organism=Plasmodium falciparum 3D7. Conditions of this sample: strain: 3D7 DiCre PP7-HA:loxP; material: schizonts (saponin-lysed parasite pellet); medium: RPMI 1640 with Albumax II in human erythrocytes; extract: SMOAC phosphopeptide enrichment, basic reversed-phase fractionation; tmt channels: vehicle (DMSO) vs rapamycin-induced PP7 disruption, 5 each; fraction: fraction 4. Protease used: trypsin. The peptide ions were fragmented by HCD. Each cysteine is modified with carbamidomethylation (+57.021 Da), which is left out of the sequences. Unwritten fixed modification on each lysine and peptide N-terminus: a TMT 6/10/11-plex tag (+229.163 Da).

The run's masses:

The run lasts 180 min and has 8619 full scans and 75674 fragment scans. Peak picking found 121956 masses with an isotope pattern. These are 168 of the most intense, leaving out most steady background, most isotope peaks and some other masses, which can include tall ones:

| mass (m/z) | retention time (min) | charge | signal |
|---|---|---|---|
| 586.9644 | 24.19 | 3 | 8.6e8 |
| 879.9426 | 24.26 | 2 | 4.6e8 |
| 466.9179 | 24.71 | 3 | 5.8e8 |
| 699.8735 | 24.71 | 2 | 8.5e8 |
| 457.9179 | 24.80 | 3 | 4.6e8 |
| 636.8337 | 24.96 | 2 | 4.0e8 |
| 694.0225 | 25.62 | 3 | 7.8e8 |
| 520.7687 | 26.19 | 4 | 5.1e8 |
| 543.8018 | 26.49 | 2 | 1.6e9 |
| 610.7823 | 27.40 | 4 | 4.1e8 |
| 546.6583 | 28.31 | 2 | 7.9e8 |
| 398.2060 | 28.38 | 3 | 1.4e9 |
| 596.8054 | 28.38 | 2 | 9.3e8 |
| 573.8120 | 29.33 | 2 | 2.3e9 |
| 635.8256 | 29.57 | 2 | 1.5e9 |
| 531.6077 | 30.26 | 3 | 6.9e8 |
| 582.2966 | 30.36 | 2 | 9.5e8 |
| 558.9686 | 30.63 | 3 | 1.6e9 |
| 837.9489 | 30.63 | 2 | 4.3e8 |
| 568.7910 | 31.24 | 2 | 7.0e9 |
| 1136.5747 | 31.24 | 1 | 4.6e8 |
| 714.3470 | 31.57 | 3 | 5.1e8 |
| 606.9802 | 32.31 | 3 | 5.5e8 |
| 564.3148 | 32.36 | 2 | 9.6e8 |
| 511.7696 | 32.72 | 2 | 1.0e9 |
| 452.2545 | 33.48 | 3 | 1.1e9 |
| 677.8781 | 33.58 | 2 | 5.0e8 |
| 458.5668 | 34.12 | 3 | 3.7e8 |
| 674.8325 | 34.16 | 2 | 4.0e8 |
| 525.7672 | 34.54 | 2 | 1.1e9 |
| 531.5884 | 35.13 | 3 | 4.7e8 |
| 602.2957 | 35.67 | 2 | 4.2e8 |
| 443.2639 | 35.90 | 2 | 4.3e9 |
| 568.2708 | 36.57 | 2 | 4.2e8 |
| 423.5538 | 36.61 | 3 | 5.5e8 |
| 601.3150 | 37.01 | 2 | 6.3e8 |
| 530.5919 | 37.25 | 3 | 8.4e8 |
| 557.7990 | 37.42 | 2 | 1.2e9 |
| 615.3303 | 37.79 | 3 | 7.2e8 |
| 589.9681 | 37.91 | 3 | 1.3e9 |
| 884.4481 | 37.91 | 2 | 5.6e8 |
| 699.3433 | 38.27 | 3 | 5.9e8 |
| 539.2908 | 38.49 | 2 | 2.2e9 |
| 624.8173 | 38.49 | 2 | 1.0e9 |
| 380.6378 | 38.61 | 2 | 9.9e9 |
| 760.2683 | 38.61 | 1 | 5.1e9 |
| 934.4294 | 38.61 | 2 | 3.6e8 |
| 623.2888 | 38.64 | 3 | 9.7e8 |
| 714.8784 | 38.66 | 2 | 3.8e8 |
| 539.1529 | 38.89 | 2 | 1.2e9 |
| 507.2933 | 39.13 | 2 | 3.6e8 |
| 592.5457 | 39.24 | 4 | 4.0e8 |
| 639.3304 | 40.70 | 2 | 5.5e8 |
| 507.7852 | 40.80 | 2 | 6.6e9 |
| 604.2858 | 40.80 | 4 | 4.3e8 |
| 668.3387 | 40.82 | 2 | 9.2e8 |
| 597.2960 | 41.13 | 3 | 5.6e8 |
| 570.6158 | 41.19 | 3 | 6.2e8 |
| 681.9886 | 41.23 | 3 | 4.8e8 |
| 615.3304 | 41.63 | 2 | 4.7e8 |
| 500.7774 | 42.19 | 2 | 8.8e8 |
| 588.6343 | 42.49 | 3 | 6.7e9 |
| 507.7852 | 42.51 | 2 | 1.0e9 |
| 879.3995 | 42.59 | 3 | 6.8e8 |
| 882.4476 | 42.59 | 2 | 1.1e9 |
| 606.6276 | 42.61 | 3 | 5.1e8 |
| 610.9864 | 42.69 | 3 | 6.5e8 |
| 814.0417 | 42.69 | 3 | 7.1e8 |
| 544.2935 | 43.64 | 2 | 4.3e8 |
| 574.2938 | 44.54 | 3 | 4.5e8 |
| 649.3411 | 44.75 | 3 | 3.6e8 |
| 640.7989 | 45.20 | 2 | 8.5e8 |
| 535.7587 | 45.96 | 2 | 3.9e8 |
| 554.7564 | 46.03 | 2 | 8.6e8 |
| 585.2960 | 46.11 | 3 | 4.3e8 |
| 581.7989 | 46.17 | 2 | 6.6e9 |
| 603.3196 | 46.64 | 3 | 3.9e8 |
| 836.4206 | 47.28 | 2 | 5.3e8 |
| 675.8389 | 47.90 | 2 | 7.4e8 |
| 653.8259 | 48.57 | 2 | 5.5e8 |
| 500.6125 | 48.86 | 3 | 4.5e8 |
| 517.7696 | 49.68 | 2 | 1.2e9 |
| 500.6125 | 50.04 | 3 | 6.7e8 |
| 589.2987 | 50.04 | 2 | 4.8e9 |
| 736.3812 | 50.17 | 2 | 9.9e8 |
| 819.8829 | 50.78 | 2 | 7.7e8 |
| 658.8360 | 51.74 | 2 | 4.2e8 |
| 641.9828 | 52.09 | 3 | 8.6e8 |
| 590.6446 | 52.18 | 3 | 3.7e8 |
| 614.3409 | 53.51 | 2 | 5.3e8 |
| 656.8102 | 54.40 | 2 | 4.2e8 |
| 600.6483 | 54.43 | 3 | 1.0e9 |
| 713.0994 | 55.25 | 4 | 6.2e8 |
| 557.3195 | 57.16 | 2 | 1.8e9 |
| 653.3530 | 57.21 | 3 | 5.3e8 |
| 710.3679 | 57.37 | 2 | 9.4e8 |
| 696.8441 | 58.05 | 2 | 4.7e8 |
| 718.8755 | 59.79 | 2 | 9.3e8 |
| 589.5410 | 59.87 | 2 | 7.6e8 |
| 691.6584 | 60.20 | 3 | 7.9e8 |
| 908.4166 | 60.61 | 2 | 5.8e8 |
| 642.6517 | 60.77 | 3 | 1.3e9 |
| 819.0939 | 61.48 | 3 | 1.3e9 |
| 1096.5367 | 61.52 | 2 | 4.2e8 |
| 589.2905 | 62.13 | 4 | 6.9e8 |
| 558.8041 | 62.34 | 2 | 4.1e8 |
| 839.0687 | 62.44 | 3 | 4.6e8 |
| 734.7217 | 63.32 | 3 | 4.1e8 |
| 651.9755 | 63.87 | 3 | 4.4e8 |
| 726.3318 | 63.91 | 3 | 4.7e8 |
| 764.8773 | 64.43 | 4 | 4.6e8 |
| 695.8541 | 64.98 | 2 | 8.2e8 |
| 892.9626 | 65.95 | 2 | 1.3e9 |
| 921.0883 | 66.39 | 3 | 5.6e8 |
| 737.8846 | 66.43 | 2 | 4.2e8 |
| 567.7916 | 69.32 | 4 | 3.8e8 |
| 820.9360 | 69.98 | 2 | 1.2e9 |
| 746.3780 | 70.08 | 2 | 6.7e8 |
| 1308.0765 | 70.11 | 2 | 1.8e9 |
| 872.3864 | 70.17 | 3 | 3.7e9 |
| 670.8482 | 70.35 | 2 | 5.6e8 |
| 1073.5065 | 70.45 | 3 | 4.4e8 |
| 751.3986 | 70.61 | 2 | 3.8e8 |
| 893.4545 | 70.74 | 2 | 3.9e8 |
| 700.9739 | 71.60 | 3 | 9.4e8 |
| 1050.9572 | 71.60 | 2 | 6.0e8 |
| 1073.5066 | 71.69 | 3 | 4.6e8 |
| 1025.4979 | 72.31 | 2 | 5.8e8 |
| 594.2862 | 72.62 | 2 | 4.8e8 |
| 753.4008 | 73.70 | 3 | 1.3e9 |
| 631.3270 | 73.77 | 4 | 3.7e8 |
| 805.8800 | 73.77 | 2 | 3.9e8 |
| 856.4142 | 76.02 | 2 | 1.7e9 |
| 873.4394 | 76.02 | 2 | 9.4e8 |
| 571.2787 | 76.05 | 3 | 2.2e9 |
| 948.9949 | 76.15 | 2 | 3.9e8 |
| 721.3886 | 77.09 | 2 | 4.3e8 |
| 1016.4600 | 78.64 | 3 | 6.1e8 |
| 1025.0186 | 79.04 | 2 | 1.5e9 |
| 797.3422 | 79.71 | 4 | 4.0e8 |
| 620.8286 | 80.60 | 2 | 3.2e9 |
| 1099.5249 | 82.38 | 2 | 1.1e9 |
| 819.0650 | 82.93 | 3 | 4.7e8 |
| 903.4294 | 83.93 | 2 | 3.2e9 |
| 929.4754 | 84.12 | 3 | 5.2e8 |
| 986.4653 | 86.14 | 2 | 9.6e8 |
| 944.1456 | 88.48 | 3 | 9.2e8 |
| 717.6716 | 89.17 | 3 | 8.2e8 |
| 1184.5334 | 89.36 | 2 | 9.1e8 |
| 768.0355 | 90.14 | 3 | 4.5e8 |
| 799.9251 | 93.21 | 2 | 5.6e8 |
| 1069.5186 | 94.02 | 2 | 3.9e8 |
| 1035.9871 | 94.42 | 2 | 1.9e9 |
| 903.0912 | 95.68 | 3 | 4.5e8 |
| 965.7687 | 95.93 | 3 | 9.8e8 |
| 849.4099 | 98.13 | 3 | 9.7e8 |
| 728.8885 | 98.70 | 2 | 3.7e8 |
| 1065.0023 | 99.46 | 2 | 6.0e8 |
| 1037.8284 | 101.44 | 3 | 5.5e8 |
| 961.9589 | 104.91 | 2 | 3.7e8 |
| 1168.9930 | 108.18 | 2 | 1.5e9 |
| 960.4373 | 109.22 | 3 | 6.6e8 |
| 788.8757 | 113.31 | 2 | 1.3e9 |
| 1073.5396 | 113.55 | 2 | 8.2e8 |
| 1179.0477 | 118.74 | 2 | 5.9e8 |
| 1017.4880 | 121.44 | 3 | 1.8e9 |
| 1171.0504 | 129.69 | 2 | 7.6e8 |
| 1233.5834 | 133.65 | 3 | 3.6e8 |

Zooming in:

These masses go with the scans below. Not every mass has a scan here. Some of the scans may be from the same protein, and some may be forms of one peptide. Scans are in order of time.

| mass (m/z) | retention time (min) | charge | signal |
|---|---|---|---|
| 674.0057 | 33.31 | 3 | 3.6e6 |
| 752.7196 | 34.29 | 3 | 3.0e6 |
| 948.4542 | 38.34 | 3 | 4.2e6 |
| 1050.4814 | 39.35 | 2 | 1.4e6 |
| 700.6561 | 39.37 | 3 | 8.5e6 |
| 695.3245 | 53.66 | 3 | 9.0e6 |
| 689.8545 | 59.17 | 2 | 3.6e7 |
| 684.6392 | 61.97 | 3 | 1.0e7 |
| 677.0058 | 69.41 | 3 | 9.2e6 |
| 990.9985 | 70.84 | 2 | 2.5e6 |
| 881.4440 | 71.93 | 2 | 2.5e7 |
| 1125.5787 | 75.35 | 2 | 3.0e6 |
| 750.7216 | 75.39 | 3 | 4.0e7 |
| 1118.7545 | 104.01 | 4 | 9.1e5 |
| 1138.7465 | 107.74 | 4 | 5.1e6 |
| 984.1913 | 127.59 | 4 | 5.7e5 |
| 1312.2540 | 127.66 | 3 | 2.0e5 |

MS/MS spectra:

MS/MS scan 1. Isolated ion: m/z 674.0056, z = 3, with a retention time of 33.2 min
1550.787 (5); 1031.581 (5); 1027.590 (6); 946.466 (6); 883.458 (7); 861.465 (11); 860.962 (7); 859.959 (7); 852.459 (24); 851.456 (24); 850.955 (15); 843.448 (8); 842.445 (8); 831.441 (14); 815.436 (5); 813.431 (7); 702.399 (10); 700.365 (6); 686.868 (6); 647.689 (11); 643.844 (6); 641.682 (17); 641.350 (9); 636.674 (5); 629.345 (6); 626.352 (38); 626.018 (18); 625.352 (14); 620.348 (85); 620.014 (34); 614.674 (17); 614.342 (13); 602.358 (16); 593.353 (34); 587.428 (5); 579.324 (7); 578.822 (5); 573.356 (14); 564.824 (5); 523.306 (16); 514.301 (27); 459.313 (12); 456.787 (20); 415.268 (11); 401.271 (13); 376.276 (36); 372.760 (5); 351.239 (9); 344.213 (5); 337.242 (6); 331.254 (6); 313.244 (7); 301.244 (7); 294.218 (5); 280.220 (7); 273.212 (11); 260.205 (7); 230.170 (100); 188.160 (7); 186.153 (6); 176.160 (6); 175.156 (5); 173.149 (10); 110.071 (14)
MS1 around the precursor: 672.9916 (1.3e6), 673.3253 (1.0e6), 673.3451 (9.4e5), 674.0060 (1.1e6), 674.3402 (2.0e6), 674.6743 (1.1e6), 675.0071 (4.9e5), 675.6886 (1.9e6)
Putative IDs:
1. KNQT[Phospho]DEENM[Oxidation]K (confident, 99%)
Protein: Uncharacterized protein PF3D7_1205000 (PF3D7_1205000, Q8I5Z5)
Fragment ions: intact tag (230.170) | b1^2+ (294.218) | b2^2+ (351.239) | y1 (376.276) | b3^2+ (415.268) | b4-H3PO4^2+ (456.787) | y2-CH4SO (459.313) | b5-H3PO4^2+ (514.301) | y2 (523.306) | y3-CH4SO (573.356) | b6-H3PO4^2+ (578.822) | b6-H3PO4^2+ isotope (579.324) | b1 (587.428) | precursor-H3PO4^3+ (641.350) | precursor-H3PO4^3+ isotope (641.682) | b8-H3PO4^2+ (700.365) | y4-CH4SO (702.399) | y5-CH4SO (831.441) | y6-CH4SO (946.466) | b5-H3PO4 (1027.590)

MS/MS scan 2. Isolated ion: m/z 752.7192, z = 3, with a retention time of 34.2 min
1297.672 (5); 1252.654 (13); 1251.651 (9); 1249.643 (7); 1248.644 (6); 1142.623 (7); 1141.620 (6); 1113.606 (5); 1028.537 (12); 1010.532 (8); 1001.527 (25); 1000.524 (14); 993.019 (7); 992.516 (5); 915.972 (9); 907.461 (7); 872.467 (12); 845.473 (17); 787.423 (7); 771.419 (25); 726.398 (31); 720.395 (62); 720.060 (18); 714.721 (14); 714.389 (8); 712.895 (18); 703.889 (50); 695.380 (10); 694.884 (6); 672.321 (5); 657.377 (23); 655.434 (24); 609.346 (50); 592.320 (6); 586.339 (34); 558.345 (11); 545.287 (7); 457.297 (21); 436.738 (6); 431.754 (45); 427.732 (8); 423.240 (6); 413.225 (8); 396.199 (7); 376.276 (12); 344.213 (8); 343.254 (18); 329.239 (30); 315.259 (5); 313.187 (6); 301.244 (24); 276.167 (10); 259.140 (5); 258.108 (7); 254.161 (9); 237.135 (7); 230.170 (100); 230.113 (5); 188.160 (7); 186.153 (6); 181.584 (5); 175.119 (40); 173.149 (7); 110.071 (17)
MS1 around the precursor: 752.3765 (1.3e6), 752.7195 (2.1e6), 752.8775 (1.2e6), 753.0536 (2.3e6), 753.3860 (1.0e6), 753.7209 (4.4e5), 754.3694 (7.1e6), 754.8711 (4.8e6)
Putative IDs:
1. VQEANTQLNS[Phospho]PRPVHTR (confident, 99%)
Protein: Uncharacterized protein PF3D7_1205000 (PF3D7_1205000, Q8I5Z5)
Fragment ions: immonium H (110.071) | y1 (175.119) | internal-TQ (230.113) | intact tag (230.170) | internal-VH (237.135) | internal-PR (254.161) | internal-QE (258.108) | y2-NH3 (259.140) | y2 (276.167) | a1 (301.244) | b1 (329.239) | y3-NH3 (396.199) | y3 (413.225) | y7-NH3^2+ (423.240) | y7^2+ (431.754) | b2 (457.297) | a3 (558.345) | b3 (586.339) | y5-NH3 (592.320) | y5 (609.346) | b4 (657.377) | precursor-H3PO4^3+ (720.060) | b5 (771.419) | y7-NH3 (845.473) | b6 (872.467) | b7 (1000.524) | b8 (1113.606)

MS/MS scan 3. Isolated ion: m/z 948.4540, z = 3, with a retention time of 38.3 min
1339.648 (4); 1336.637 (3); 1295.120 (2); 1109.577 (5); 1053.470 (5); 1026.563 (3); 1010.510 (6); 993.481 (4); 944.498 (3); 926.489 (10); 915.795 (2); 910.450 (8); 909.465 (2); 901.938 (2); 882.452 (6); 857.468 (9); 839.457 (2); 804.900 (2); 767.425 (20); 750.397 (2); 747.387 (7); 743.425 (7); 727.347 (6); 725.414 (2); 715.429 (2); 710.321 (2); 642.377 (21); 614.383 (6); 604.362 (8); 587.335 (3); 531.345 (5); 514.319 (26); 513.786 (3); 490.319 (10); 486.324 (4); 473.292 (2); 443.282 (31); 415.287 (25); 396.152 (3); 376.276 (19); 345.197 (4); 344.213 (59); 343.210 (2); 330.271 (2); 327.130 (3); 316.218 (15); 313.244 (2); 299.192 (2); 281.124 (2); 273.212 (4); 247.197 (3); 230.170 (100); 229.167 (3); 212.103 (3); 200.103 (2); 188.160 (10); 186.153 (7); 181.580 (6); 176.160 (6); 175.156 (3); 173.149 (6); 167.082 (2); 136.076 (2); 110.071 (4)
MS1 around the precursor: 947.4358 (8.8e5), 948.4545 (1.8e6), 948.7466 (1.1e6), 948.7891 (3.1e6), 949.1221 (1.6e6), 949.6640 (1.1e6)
Putative IDs:
1. NVAQTNS[Phospho]PNDNNRVQDYNNK (confident, 99%)
Protein: WD repeat-containing protein, putative (PF3D7_1410300, Q8ILZ2)
Fragment ions: immonium Y (136.076) | internal-AQ (200.103) | internal-PN (212.103) | intact tag (230.170) | a1 (316.218) | internal-PND (327.130) | b1 (344.213) | y1 (376.276) | a2 (415.287) | b2 (443.282) | y2-NH3 (473.292) | a3 (486.324) | y2 (490.319) | b3 (514.319) | y3-NH3 (587.335) | y3 (604.362) | a4 (614.383) | b4 (642.377) | a5 (715.429) | b5-H2O (725.414) | b5 (743.425) | y10^2+ (747.387) | y4-NH3 (750.397) | y4 (767.425) | y11^2+ (804.900) | b6-H2O (839.457) | b6 (857.468) | y5 (882.452) | y13-NH3^2+ (901.938) | y13^2+ (910.450) | precursor-H3PO4^3+ (915.795) | b7-H3PO4 (926.489) | y6-NH3 (993.481) | y6 (1010.510) | y7 (1109.577)

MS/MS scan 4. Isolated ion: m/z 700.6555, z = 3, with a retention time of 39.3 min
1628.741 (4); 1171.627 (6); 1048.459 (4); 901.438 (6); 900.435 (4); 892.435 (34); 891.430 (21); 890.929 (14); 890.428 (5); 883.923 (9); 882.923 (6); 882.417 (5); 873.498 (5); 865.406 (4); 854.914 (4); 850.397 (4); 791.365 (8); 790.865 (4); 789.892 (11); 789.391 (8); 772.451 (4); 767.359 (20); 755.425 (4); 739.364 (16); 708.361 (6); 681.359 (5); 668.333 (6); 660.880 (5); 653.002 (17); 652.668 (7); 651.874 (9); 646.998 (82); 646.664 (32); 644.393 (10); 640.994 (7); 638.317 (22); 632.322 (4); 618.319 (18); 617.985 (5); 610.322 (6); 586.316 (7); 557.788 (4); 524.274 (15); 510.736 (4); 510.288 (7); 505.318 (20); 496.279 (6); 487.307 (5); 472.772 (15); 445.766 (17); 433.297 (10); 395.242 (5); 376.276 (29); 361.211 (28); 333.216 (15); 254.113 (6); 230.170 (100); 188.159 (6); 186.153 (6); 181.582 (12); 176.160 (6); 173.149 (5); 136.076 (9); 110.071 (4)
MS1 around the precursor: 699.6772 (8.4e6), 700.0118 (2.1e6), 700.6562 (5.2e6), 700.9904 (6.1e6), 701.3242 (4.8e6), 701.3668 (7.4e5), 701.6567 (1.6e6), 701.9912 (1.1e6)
Putative IDs:
1. MYNEM[Oxidation]S[Phospho]ETQREK (confident, 99%)
Protein: WD repeat-containing protein, putative (PF3D7_1410300, Q8ILZ2)
Fragment ions: immonium Y (136.076) | intact tag (230.170) | a1 (333.216) | b1 (361.211) | y1 (376.276) | y4^2+ (395.242) | y5^2+ (445.766) | y2-H2O (487.307) | a2 (496.279) | y2 (505.318) | y6^2+ (510.288) | b2 (524.274) | a3 (610.322) | y8-H3PO4^2+ (618.319) | b3 (638.317) | y3-NH3 (644.393) | a4 (739.364) | b4 (767.359) | y4-NH3 (772.451) | b5-CH4SO (850.397) | y5-NH3 (873.498)

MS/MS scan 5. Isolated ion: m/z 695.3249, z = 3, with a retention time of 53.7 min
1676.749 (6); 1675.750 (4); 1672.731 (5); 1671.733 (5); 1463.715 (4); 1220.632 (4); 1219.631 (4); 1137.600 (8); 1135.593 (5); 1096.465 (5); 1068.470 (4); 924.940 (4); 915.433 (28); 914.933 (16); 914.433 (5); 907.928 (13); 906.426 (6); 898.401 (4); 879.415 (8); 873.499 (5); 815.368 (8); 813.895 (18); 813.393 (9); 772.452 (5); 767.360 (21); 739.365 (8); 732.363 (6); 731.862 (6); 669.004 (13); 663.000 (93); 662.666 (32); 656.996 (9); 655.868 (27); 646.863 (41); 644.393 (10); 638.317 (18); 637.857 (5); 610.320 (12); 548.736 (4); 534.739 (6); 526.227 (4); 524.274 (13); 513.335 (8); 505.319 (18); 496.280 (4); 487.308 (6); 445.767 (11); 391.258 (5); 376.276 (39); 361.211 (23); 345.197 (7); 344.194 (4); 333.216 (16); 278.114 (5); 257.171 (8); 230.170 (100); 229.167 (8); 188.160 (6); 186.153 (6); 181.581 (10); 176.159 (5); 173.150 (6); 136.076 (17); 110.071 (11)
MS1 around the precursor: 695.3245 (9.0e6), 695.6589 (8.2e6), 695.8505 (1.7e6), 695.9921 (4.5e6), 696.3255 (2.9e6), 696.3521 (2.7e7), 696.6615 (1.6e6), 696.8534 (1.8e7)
Relative to scan 4, this peptide measures about 15.99 Da lighter. Recurring here: scan 4's b1, b2, b3, b4, y1, y2 and y5^2+.
Putative IDs:
1. MYNEMS[Phospho]ETQREK (confident, 99%)
Protein: WD repeat-containing protein, putative (PF3D7_1410300, Q8ILZ2)
Fragment ions: immonium Y (136.076) | intact tag (230.170) | a1 (333.216) | b1 (361.211) | y1 (376.276) | y5^2+ (445.767) | y2-H2O (487.308) | a2 (496.280) | y2 (505.319) | b2 (524.274) | a3 (610.320) | b3 (638.317) | y3-NH3 (644.393) | precursor-H3PO4^3+ (662.666) | y10-H3PO4^2+ (731.862) | y10-H3PO4^2+ isotope (732.363) | a4 (739.365) | b4 (767.360) | y4-NH3 (772.452) | y11-H3PO4^2+ (813.393) | y11-H3PO4^2+ isotope (813.895) | y5-NH3 (873.499) | b5 (898.401) | b7-H3PO4 (1096.465) | y8-H3PO4 (1219.631) | y8-H3PO4 isotope (1220.632)

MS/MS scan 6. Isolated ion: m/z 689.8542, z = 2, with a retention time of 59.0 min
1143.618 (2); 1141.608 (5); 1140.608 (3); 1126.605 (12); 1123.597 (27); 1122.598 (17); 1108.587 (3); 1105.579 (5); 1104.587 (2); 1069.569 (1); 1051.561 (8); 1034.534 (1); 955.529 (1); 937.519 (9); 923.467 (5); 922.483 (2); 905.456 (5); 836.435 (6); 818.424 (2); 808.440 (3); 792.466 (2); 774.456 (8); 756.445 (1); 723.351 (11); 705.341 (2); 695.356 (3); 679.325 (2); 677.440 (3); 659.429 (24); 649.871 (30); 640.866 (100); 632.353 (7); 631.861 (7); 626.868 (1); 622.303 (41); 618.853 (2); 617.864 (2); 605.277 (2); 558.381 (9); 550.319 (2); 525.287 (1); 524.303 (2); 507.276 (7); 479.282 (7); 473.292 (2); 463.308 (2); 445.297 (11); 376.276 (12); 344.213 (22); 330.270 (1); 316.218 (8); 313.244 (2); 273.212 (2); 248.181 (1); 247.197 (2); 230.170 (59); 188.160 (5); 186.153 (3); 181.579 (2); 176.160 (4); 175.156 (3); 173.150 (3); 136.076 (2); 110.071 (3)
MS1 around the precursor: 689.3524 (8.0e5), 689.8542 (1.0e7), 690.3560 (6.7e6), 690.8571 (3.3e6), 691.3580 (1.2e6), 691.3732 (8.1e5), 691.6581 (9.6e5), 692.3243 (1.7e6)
Putative IDs:
1. NYDTLS[Phospho]K (confident, 99%)
Protein: Cytosolic Fe-S cluster assembly factor NBP35, putative (PF3D7_0910800, Q8I344)
Fragment ions: immonium Y (136.076) | intact tag (230.170) | a1 (316.218) | b1 (344.213) | y1 (376.276) | y2-H3PO4 (445.297) | a2 (479.282) | b2 (507.276) | y3-H3PO4 (558.381) | b3-NH3 (605.277) | b3 (622.303) | precursor-H3PO4^2+ (640.866) | y4-H3PO4 (659.429) | a4 (695.356) | b4-H2O (705.341) | b4 (723.351) | y5-H3PO4 (774.456) | a5 (808.440) | b5-H2O (818.424) | b5 (836.435) | b6-H3PO4 (905.456) | y6-H3PO4 (937.519)

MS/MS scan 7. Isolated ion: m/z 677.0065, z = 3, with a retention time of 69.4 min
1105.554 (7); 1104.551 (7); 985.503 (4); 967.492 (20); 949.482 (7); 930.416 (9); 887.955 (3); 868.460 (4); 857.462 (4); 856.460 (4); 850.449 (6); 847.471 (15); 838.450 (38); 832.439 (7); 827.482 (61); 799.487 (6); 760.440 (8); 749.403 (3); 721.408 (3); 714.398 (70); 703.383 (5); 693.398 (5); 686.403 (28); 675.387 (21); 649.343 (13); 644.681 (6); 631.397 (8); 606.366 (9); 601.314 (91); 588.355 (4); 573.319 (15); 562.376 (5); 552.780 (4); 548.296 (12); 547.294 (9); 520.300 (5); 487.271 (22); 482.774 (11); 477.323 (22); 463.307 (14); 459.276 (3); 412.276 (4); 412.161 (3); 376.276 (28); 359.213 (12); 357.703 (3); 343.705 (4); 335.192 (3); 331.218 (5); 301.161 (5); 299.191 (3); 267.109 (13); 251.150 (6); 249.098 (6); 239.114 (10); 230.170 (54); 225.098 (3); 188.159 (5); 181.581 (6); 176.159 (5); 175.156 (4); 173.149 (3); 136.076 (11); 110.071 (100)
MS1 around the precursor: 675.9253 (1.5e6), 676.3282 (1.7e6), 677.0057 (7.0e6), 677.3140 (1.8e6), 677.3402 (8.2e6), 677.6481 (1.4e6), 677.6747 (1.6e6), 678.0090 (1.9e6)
Putative IDs:
1. EQNILHEYS[Phospho]ETK (confident, 99%)
Protein: WD repeat-containing protein, putative (PF3D7_1410300, Q8ILZ2)
Fragment ions: immonium H (110.071) | immonium Y (136.076) | intact tag (230.170) | internal-HE-CO (239.114) | internal-HE-H2O (249.098) | internal-LH (251.150) | internal-HE (267.109) | a1 (331.218) | b1 (359.213) | y1 (376.276) | a2 (459.276) | y2 (477.323) | b6^2+ (482.774) | b2 (487.271) | b7^2+ (547.294) | y7-H3PO4^2+ (552.780) | a3 (573.319) | y3-H2O (588.355) | b3 (601.314) | y3 (606.366) | y4-H3PO4 (675.387) | a4 (686.403) | b4 (714.398) | a5 (799.487) | b5 (827.482) | y5-H3PO4 (838.450) | y6-H3PO4 (967.492) | y7-H3PO4 (1104.551) | y7-H3PO4 isotope (1105.554)

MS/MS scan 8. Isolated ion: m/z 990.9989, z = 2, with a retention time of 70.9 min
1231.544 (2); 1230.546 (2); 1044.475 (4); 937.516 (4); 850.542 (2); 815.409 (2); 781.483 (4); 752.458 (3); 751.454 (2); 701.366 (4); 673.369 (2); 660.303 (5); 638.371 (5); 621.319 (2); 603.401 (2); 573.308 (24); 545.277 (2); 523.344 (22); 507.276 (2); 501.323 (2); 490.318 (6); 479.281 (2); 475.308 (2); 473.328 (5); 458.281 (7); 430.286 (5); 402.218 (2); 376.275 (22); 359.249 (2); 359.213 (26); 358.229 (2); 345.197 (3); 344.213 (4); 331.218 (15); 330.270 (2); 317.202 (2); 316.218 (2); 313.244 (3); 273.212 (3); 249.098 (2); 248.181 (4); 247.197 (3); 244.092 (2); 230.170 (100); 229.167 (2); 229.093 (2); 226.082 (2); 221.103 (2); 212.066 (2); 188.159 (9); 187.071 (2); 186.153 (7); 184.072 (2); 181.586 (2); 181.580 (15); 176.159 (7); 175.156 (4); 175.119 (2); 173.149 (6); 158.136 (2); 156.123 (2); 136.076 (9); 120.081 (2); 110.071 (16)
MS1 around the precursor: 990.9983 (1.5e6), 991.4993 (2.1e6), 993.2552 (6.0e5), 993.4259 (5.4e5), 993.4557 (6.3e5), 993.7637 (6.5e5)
Putative IDs:
1. EVDQNNDGEIDFK (confident, 99%)
Protein: Calcium-dependent protein kinase 4 (CDPK4, Q8IBS5)
Fragment ions: immonium F (120.081) | intact tag (230.170) | a1 (331.218) | b1 (359.213) | y1-NH3 (359.249) | y1 (376.275) | a2 (430.286) | b2 (458.281) | y2 (523.344) | b3 (573.308) | y3 (638.371) | a4 (673.369) | b4 (701.366) | y4 (751.454) | b5 (815.409) | y6 (937.516) | b7 (1044.475) | b9 (1230.546) | b9 isotope (1231.544)

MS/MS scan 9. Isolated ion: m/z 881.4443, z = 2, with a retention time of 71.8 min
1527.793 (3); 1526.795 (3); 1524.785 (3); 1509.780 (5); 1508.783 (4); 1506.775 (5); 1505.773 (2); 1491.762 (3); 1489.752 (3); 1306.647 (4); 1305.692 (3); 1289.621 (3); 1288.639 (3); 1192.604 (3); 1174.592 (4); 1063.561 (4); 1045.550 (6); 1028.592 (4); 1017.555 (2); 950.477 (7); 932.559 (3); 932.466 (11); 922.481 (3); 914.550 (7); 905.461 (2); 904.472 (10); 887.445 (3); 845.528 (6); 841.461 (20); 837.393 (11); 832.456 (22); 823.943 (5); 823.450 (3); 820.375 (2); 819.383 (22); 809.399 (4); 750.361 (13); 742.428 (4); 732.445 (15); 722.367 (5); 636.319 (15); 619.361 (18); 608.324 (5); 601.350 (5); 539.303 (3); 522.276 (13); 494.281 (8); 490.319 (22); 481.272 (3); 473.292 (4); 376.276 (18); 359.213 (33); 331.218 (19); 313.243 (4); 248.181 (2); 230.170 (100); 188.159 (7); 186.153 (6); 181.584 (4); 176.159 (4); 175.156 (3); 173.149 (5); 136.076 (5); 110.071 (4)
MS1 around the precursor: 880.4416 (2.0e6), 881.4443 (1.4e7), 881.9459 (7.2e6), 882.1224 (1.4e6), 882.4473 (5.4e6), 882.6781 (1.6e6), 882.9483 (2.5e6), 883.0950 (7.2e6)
Putative IDs:
1. EYNNS[Phospho]IIENK (confident, 99%)
Protein: WD repeat-containing protein, putative (PF3D7_1410300, Q8ILZ2)
Fragment ions: immonium Y (136.076) | intact tag (230.170) | a1 (331.218) | b1 (359.213) | y1 (376.276) | y2-NH3 (473.292) | y2 (490.319) | a2 (494.281) | b2 (522.276) | y3-H2O (601.350) | a3 (608.324) | y3 (619.361) | b3 (636.319) | a4 (722.367) | y4 (732.445) | b4 (750.361) | b5-H3PO4 (819.383) | precursor-H3PO4^2+ (832.456) | y5 (845.528) | y6-H3PO4 (914.550) | b6-H3PO4 (932.466) | y7-H3PO4 (1028.592) | b7-H3PO4 (1045.550) | b8-H3PO4 (1174.592) | b9-H3PO4 (1288.639) | y9-H3PO4 (1305.692)

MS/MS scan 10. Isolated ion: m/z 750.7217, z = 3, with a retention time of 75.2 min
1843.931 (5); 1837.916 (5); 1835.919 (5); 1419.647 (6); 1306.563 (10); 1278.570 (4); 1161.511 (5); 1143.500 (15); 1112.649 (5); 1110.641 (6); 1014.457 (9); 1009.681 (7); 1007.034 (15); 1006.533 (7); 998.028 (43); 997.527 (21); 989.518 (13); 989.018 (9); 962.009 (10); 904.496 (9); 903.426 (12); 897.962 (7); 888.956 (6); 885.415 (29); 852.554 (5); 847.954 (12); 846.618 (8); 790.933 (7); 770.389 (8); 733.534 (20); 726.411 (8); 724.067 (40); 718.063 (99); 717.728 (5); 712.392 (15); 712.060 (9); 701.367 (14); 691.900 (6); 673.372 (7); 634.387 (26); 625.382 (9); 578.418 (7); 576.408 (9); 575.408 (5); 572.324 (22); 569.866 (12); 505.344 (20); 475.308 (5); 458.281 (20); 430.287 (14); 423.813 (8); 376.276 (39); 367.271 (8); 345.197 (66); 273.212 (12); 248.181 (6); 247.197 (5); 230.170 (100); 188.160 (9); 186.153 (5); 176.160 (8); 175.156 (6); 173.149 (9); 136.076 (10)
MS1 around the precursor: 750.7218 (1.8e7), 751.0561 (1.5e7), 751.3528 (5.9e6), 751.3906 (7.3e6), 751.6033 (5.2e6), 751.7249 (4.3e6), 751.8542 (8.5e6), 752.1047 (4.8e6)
Putative IDs:
1. DINES[Phospho]DEEYIKK (confident, 99%)
Protein: WD repeat-containing protein, putative (PF3D7_1410300, Q8ILZ2)
Fragment ions: immonium Y (136.076) | intact tag (230.170) | b1 (345.197) | y2^2+ (367.271) | y1 (376.276) | y3^2+ (423.813) | a2 (430.287) | b2 (458.281) | y4^2+ (505.344) | y5^2+ (569.866) | b3 (572.324) | y6-H2O^2+ (625.382) | y6^2+ (634.387) | a4 (673.372) | y7^2+ (691.900) | b4 (701.367) | precursor-H3PO4^3+ (718.063) | y8-H3PO4^2+ (726.411) | y2 (733.534) | b5-H3PO4 (770.389) | y9-H3PO4^2+ (790.933) | y3 (846.618) | y10-H3PO4^2+ (847.954) | b6-H3PO4 (885.415) | b11-H3PO4^2+ (888.956) | y11-H3PO4^2+ (904.496) | y4 (1009.681) | b7-H3PO4 (1014.457) | b8-H3PO4 (1143.500) | b9-H3PO4 (1306.563) | b10-H3PO4 (1419.647)

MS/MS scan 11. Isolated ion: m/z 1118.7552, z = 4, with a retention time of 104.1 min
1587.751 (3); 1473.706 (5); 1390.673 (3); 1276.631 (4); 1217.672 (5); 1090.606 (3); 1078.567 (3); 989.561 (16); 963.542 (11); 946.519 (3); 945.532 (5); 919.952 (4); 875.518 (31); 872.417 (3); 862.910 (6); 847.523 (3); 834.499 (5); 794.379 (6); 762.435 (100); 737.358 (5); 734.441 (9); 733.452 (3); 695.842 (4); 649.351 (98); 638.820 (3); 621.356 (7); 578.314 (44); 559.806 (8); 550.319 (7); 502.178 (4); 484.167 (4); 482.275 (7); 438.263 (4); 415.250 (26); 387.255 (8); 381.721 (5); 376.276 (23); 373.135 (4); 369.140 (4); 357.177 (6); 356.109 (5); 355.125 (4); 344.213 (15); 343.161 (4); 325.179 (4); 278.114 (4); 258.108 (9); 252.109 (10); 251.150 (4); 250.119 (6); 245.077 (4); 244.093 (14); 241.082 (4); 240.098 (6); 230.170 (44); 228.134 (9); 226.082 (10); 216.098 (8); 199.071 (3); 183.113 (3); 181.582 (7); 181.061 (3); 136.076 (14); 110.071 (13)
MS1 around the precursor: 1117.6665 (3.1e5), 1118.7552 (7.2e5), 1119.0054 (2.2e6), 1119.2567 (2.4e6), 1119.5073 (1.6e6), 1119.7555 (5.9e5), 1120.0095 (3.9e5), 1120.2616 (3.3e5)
Putative IDs:
1. NAYALINEVNYS[Phospho]QEDEQEVIHNTNS[Phospho]EDETSNRK (tentative, 50%)
2. NAYALINEVNY[Phospho]SQEDEQEVIHNTNS[Phospho]EDETSNRK (doubtful, 30%)
3. NAYALINEVNYSQEDEQEVIHNT[Phospho]NS[Phospho]EDETSNRK (doubtful, 10%)
These differ only in where the modification sits.
Protein: Uncharacterized protein PF3D7_1205000 (PF3D7_1205000, Q8I5Z5)
Fragment ions, assuming the first: immonium H (110.071) | immonium Y (136.076) | internal-NT (216.098) | internal-NE-H2O (226.082) | internal-IN (228.134) | intact tag (230.170) | internal-QE-H2O (240.098) | internal-NE (244.093) | internal-ED (245.077) | internal-NY-CO (250.119) | internal-IH (251.150) | internal-HN (252.109) | internal-QE (258.108) | internal-NY (278.114) | internal-NEV (343.161) | b1 (344.213) | internal-QED-H2O (355.125) | internal-INE (357.177) | internal-QED (373.135) | y1 (376.276) | a2 (387.255) | b2 (415.250) | y6^2+ (482.275) | internal-QEDE (502.178) | a3 (550.319) | b3 (578.314) | a4 (621.356) | y9-H3PO4^2+ (638.820) | b4 (649.351) | y10-H3PO4^2+ (695.842) | y4 (733.452) | a5 (734.441) | b5 (762.435) | y5 (834.499) | a6 (847.523) | b6 (875.518) | y6-H2O (945.532) | y6-NH3 (946.519) | y6 (963.542) | b7 (989.561) | y7 (1078.567) | b9 (1217.672) | y9-H3PO4 (1276.631) | y10-H3PO4 (1390.673)

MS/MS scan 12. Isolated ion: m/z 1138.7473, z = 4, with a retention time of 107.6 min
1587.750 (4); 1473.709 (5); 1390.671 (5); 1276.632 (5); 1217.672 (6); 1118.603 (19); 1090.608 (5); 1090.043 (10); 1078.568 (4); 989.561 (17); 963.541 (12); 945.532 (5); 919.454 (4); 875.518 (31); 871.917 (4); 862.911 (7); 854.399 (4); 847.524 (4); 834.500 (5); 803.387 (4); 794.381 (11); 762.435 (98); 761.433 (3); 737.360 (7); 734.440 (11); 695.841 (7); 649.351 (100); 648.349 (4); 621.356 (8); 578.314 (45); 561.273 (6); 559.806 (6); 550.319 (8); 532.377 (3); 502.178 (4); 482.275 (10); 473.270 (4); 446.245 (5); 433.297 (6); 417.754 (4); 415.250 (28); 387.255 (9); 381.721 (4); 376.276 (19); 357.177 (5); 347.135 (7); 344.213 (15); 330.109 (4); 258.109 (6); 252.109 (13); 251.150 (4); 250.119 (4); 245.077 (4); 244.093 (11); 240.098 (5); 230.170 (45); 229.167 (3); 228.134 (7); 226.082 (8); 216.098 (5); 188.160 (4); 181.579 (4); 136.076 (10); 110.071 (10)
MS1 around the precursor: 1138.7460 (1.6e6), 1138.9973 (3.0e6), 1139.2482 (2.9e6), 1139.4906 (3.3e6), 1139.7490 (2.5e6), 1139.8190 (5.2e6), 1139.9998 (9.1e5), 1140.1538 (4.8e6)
Putative IDs:
1. NAYALINEVNY[Phospho]S[Phospho]QEDEQEVIHNTNS[Phospho]EDETSNRK (fairly confident, 95%)
Protein: Uncharacterized protein PF3D7_1205000 (PF3D7_1205000, Q8I5Z5)
Fragment ions: immonium H (110.071) | immonium Y (136.076) | internal-NT (216.098) | internal-NE-H2O (226.082) | internal-IN (228.134) | intact tag (230.170) | internal-QE-H2O (240.098) | internal-NE (244.093) | internal-ED (245.077) | internal-IH (251.150) | internal-HN (252.109) | internal-QE (258.109) | b1 (344.213) | internal-INE (357.177) | y1 (376.276) | a2 (387.255) | b2 (415.250) | y5^2+ (417.754) | y6-H2O^2+ (473.270) | y6^2+ (482.275) | internal-QEDE (502.178) | y2 (532.377) | a3 (550.319) | b3 (578.314) | a4 (621.356) | b4 (649.351) | y10-H3PO4^2+ (695.841) | a5 (734.440) | b5 (762.435) | y12-H3PO4^2+ (803.387) | y5 (834.500) | a6 (847.524) | y13-H3PO4^2+ (871.917) | b6 (875.518) | y6-H2O (945.532) | y6 (963.541) | b7 (989.561) | y7 (1078.568) | a8 (1090.608) | b8 (1118.603) | b9 (1217.672) | y9-H3PO4 (1276.632) | y10-H3PO4 (1390.671)

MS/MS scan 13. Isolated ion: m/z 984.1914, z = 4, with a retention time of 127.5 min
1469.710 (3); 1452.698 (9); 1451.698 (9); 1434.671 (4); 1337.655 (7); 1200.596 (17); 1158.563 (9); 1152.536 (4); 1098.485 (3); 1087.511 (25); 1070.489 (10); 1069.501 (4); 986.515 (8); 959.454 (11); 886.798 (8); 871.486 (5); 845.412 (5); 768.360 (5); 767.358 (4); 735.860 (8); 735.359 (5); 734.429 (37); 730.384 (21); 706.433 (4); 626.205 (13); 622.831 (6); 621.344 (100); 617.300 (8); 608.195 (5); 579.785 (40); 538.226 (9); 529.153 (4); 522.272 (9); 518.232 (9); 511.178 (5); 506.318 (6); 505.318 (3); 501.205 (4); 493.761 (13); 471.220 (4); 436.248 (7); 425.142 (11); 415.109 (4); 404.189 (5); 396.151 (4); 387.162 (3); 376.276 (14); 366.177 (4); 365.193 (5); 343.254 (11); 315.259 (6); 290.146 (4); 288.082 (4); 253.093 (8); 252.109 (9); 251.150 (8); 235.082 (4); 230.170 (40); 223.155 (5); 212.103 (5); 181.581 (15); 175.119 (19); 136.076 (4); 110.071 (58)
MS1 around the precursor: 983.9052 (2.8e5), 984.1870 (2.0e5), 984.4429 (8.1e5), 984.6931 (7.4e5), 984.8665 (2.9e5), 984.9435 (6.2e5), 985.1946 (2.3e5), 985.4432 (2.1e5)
Putative IDs:
1. IYDIHDGDIM[Oxidation]DPNS[Phospho]DDDIINHIQNDIVNNDR (confident, 99%)
Protein: WD repeat-containing protein, putative (PF3D7_1410300, Q8ILZ2)
Fragment ions: immonium H (110.071) | immonium Y (136.076) | y1 (175.119) | internal-PN (212.103) | internal-IH-CO (223.155) | intact tag (230.170) | internal-IH (251.150) | internal-NH (252.109) | internal-HD (253.093) | internal-DGD (288.082) | y2 (290.146) | a1 (315.259) | b1 (343.254) | internal-INH (365.193) | internal-DIH (366.177) | y3-NH3 (387.162) | y3 (404.189) | internal-HDGD (425.142) | b5^2+ (436.248) | internal-IQND (471.220) | b6^2+ (493.761) | y4-NH3 (501.205) | b2 (506.318) | y4 (518.232) | b7^2+ (522.272) | b8^2+ (579.785) | y5 (617.300) | b3 (621.344) | a4 (706.433) | y6 (730.384) | b4 (734.429) | b11^2+ (767.358) | y7 (845.412) | b5 (871.486) | y8 (959.454) | b6 (986.515) | y9-H2O (1069.501) | y9-NH3 (1070.489) | y9 (1087.511) | b8 (1158.563) | y10 (1200.596) | y11 (1337.655) | y12-NH3 (1434.671) | y12 (1451.698) | y12 isotope (1452.698) | b11-CH4SO (1469.710)

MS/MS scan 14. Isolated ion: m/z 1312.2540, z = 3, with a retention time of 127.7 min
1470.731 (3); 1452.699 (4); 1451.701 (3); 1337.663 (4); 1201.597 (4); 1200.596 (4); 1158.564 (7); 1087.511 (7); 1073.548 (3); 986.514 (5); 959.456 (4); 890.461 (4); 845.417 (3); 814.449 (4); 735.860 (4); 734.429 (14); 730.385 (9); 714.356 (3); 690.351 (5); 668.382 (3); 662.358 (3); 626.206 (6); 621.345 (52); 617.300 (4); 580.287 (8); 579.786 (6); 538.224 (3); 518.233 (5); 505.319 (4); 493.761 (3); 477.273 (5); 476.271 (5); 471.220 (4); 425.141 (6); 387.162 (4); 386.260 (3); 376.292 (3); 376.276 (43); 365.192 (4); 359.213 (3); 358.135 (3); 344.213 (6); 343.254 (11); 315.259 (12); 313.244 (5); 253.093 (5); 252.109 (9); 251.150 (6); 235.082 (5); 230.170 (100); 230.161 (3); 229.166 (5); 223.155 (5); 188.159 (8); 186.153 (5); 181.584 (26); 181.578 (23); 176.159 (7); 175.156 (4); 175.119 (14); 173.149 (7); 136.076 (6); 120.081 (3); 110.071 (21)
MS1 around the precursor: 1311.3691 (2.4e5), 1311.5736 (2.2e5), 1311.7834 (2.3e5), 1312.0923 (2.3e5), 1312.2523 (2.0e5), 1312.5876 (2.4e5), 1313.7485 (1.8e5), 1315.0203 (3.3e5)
Putative IDs:
1. IYDIHDGDIM[Oxidation]DPNS[Phospho]DDDIINHIQNDIVNNDR picked at isotope +1 (confident, 98%)
Protein: WD repeat-containing protein, putative (PF3D7_1410300, Q8ILZ2)
Fragment ions: immonium H (110.071) | immonium Y (136.076) | y1 (175.119) | intact tag (230.170) | a1 (315.259) | b1 (343.254) | internal-QND (358.135) | internal-INH (365.192) | y3-NH3 (387.162) | internal-HDGD (425.141) | internal-IQND (471.220) | b6^2+ (493.761) | y4 (518.233) | b8^2+ (579.786) | b8^2+ isotope (580.287) | y5 (617.300) | b3 (621.345) | y6 (730.385) | b4 (734.429) | y7 (845.417) | y8 (959.456) | b6 (986.514) | y9 (1087.511) | b8 (1158.564) | y10 (1200.596) | y10 isotope (1201.597) | y11 (1337.663) | y12 (1451.701) | y12 isotope (1452.699)

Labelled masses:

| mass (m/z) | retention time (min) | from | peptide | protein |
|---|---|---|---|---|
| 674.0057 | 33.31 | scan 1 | KNQT[Phospho]DEENM[Oxidation]K | PF3D7_1205000 |
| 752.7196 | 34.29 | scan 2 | VQEANTQLNS[Phospho]PRPVHTR | PF3D7_1205000 |
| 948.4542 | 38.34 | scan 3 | NVAQTNS[Phospho]PNDNNRVQDYNNK | WD repeat-containing protein, putative (Q8ILZ2) |
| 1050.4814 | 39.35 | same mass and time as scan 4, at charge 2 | MYNEM[Oxidation]S[Phospho]ETQREK | WD repeat-containing protein, putative (Q8ILZ2) |
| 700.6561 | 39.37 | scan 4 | MYNEM[Oxidation]S[Phospho]ETQREK | WD repeat-containing protein, putative (Q8ILZ2) |
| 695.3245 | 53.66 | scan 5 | MYNEMS[Phospho]ETQREK | WD repeat-containing protein, putative (Q8ILZ2) |
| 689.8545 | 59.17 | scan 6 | NYDTLS[Phospho]K | Cytosolic Fe-S cluster assembly factor NBP35, putative (Q8I344) |
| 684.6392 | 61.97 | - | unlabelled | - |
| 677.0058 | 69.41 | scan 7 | EQNILHEYS[Phospho]ETK | WD repeat-containing protein, putative (Q8ILZ2) |
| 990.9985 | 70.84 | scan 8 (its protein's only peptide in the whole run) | EVDQNNDGEIDFK | CDPK4 (rests on one peptide) |
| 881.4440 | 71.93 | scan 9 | EYNNS[Phospho]IIENK | WD repeat-containing protein, putative (Q8ILZ2) |
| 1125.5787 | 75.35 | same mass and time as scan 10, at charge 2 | DINES[Phospho]DEEYIKK | WD repeat-containing protein, putative (Q8ILZ2) |
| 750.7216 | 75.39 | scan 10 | DINES[Phospho]DEEYIKK | WD repeat-containing protein, putative (Q8ILZ2) |
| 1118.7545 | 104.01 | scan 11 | NAYALINEVNYS[Phospho]QEDEQEVIHNTNS[Phospho]EDETSNRK (site uncertain) | PF3D7_1205000 |
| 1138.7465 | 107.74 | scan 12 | NAYALINEVNY[Phospho]S[Phospho]QEDEQEVIHNTNS[Phospho]EDETSNRK | PF3D7_1205000 |
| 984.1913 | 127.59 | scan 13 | IYDIHDGDIM[Oxidation]DPNS[Phospho]DDDIINHIQNDIVNNDR | WD repeat-containing protein, putative (Q8ILZ2) |
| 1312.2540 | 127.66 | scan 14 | IYDIHDGDIM[Oxidation]DPNS[Phospho]DDDIINHIQNDIVNNDR picked at isotope +1 | WD repeat-containing protein, putative (Q8ILZ2) |

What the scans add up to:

- Scans 1, 2, 11 and 12: 3 peptides of Uncharacterized protein PF3D7_1205000 (PF3D7_1205000, Q8I5Z5). These scans cover residues 31-63, 114-123 and 447-463 of its 781 residues.
- Scans 3, 4, 5, 7, 9, 10, 13 and 14: 6 peptides of WD repeat-containing protein, putative (PF3D7_1410300, Q8ILZ2). These scans cover residues 387-417, 488-499, 959-990, 2557-2566 and 3393-3404 of its 4405 residues.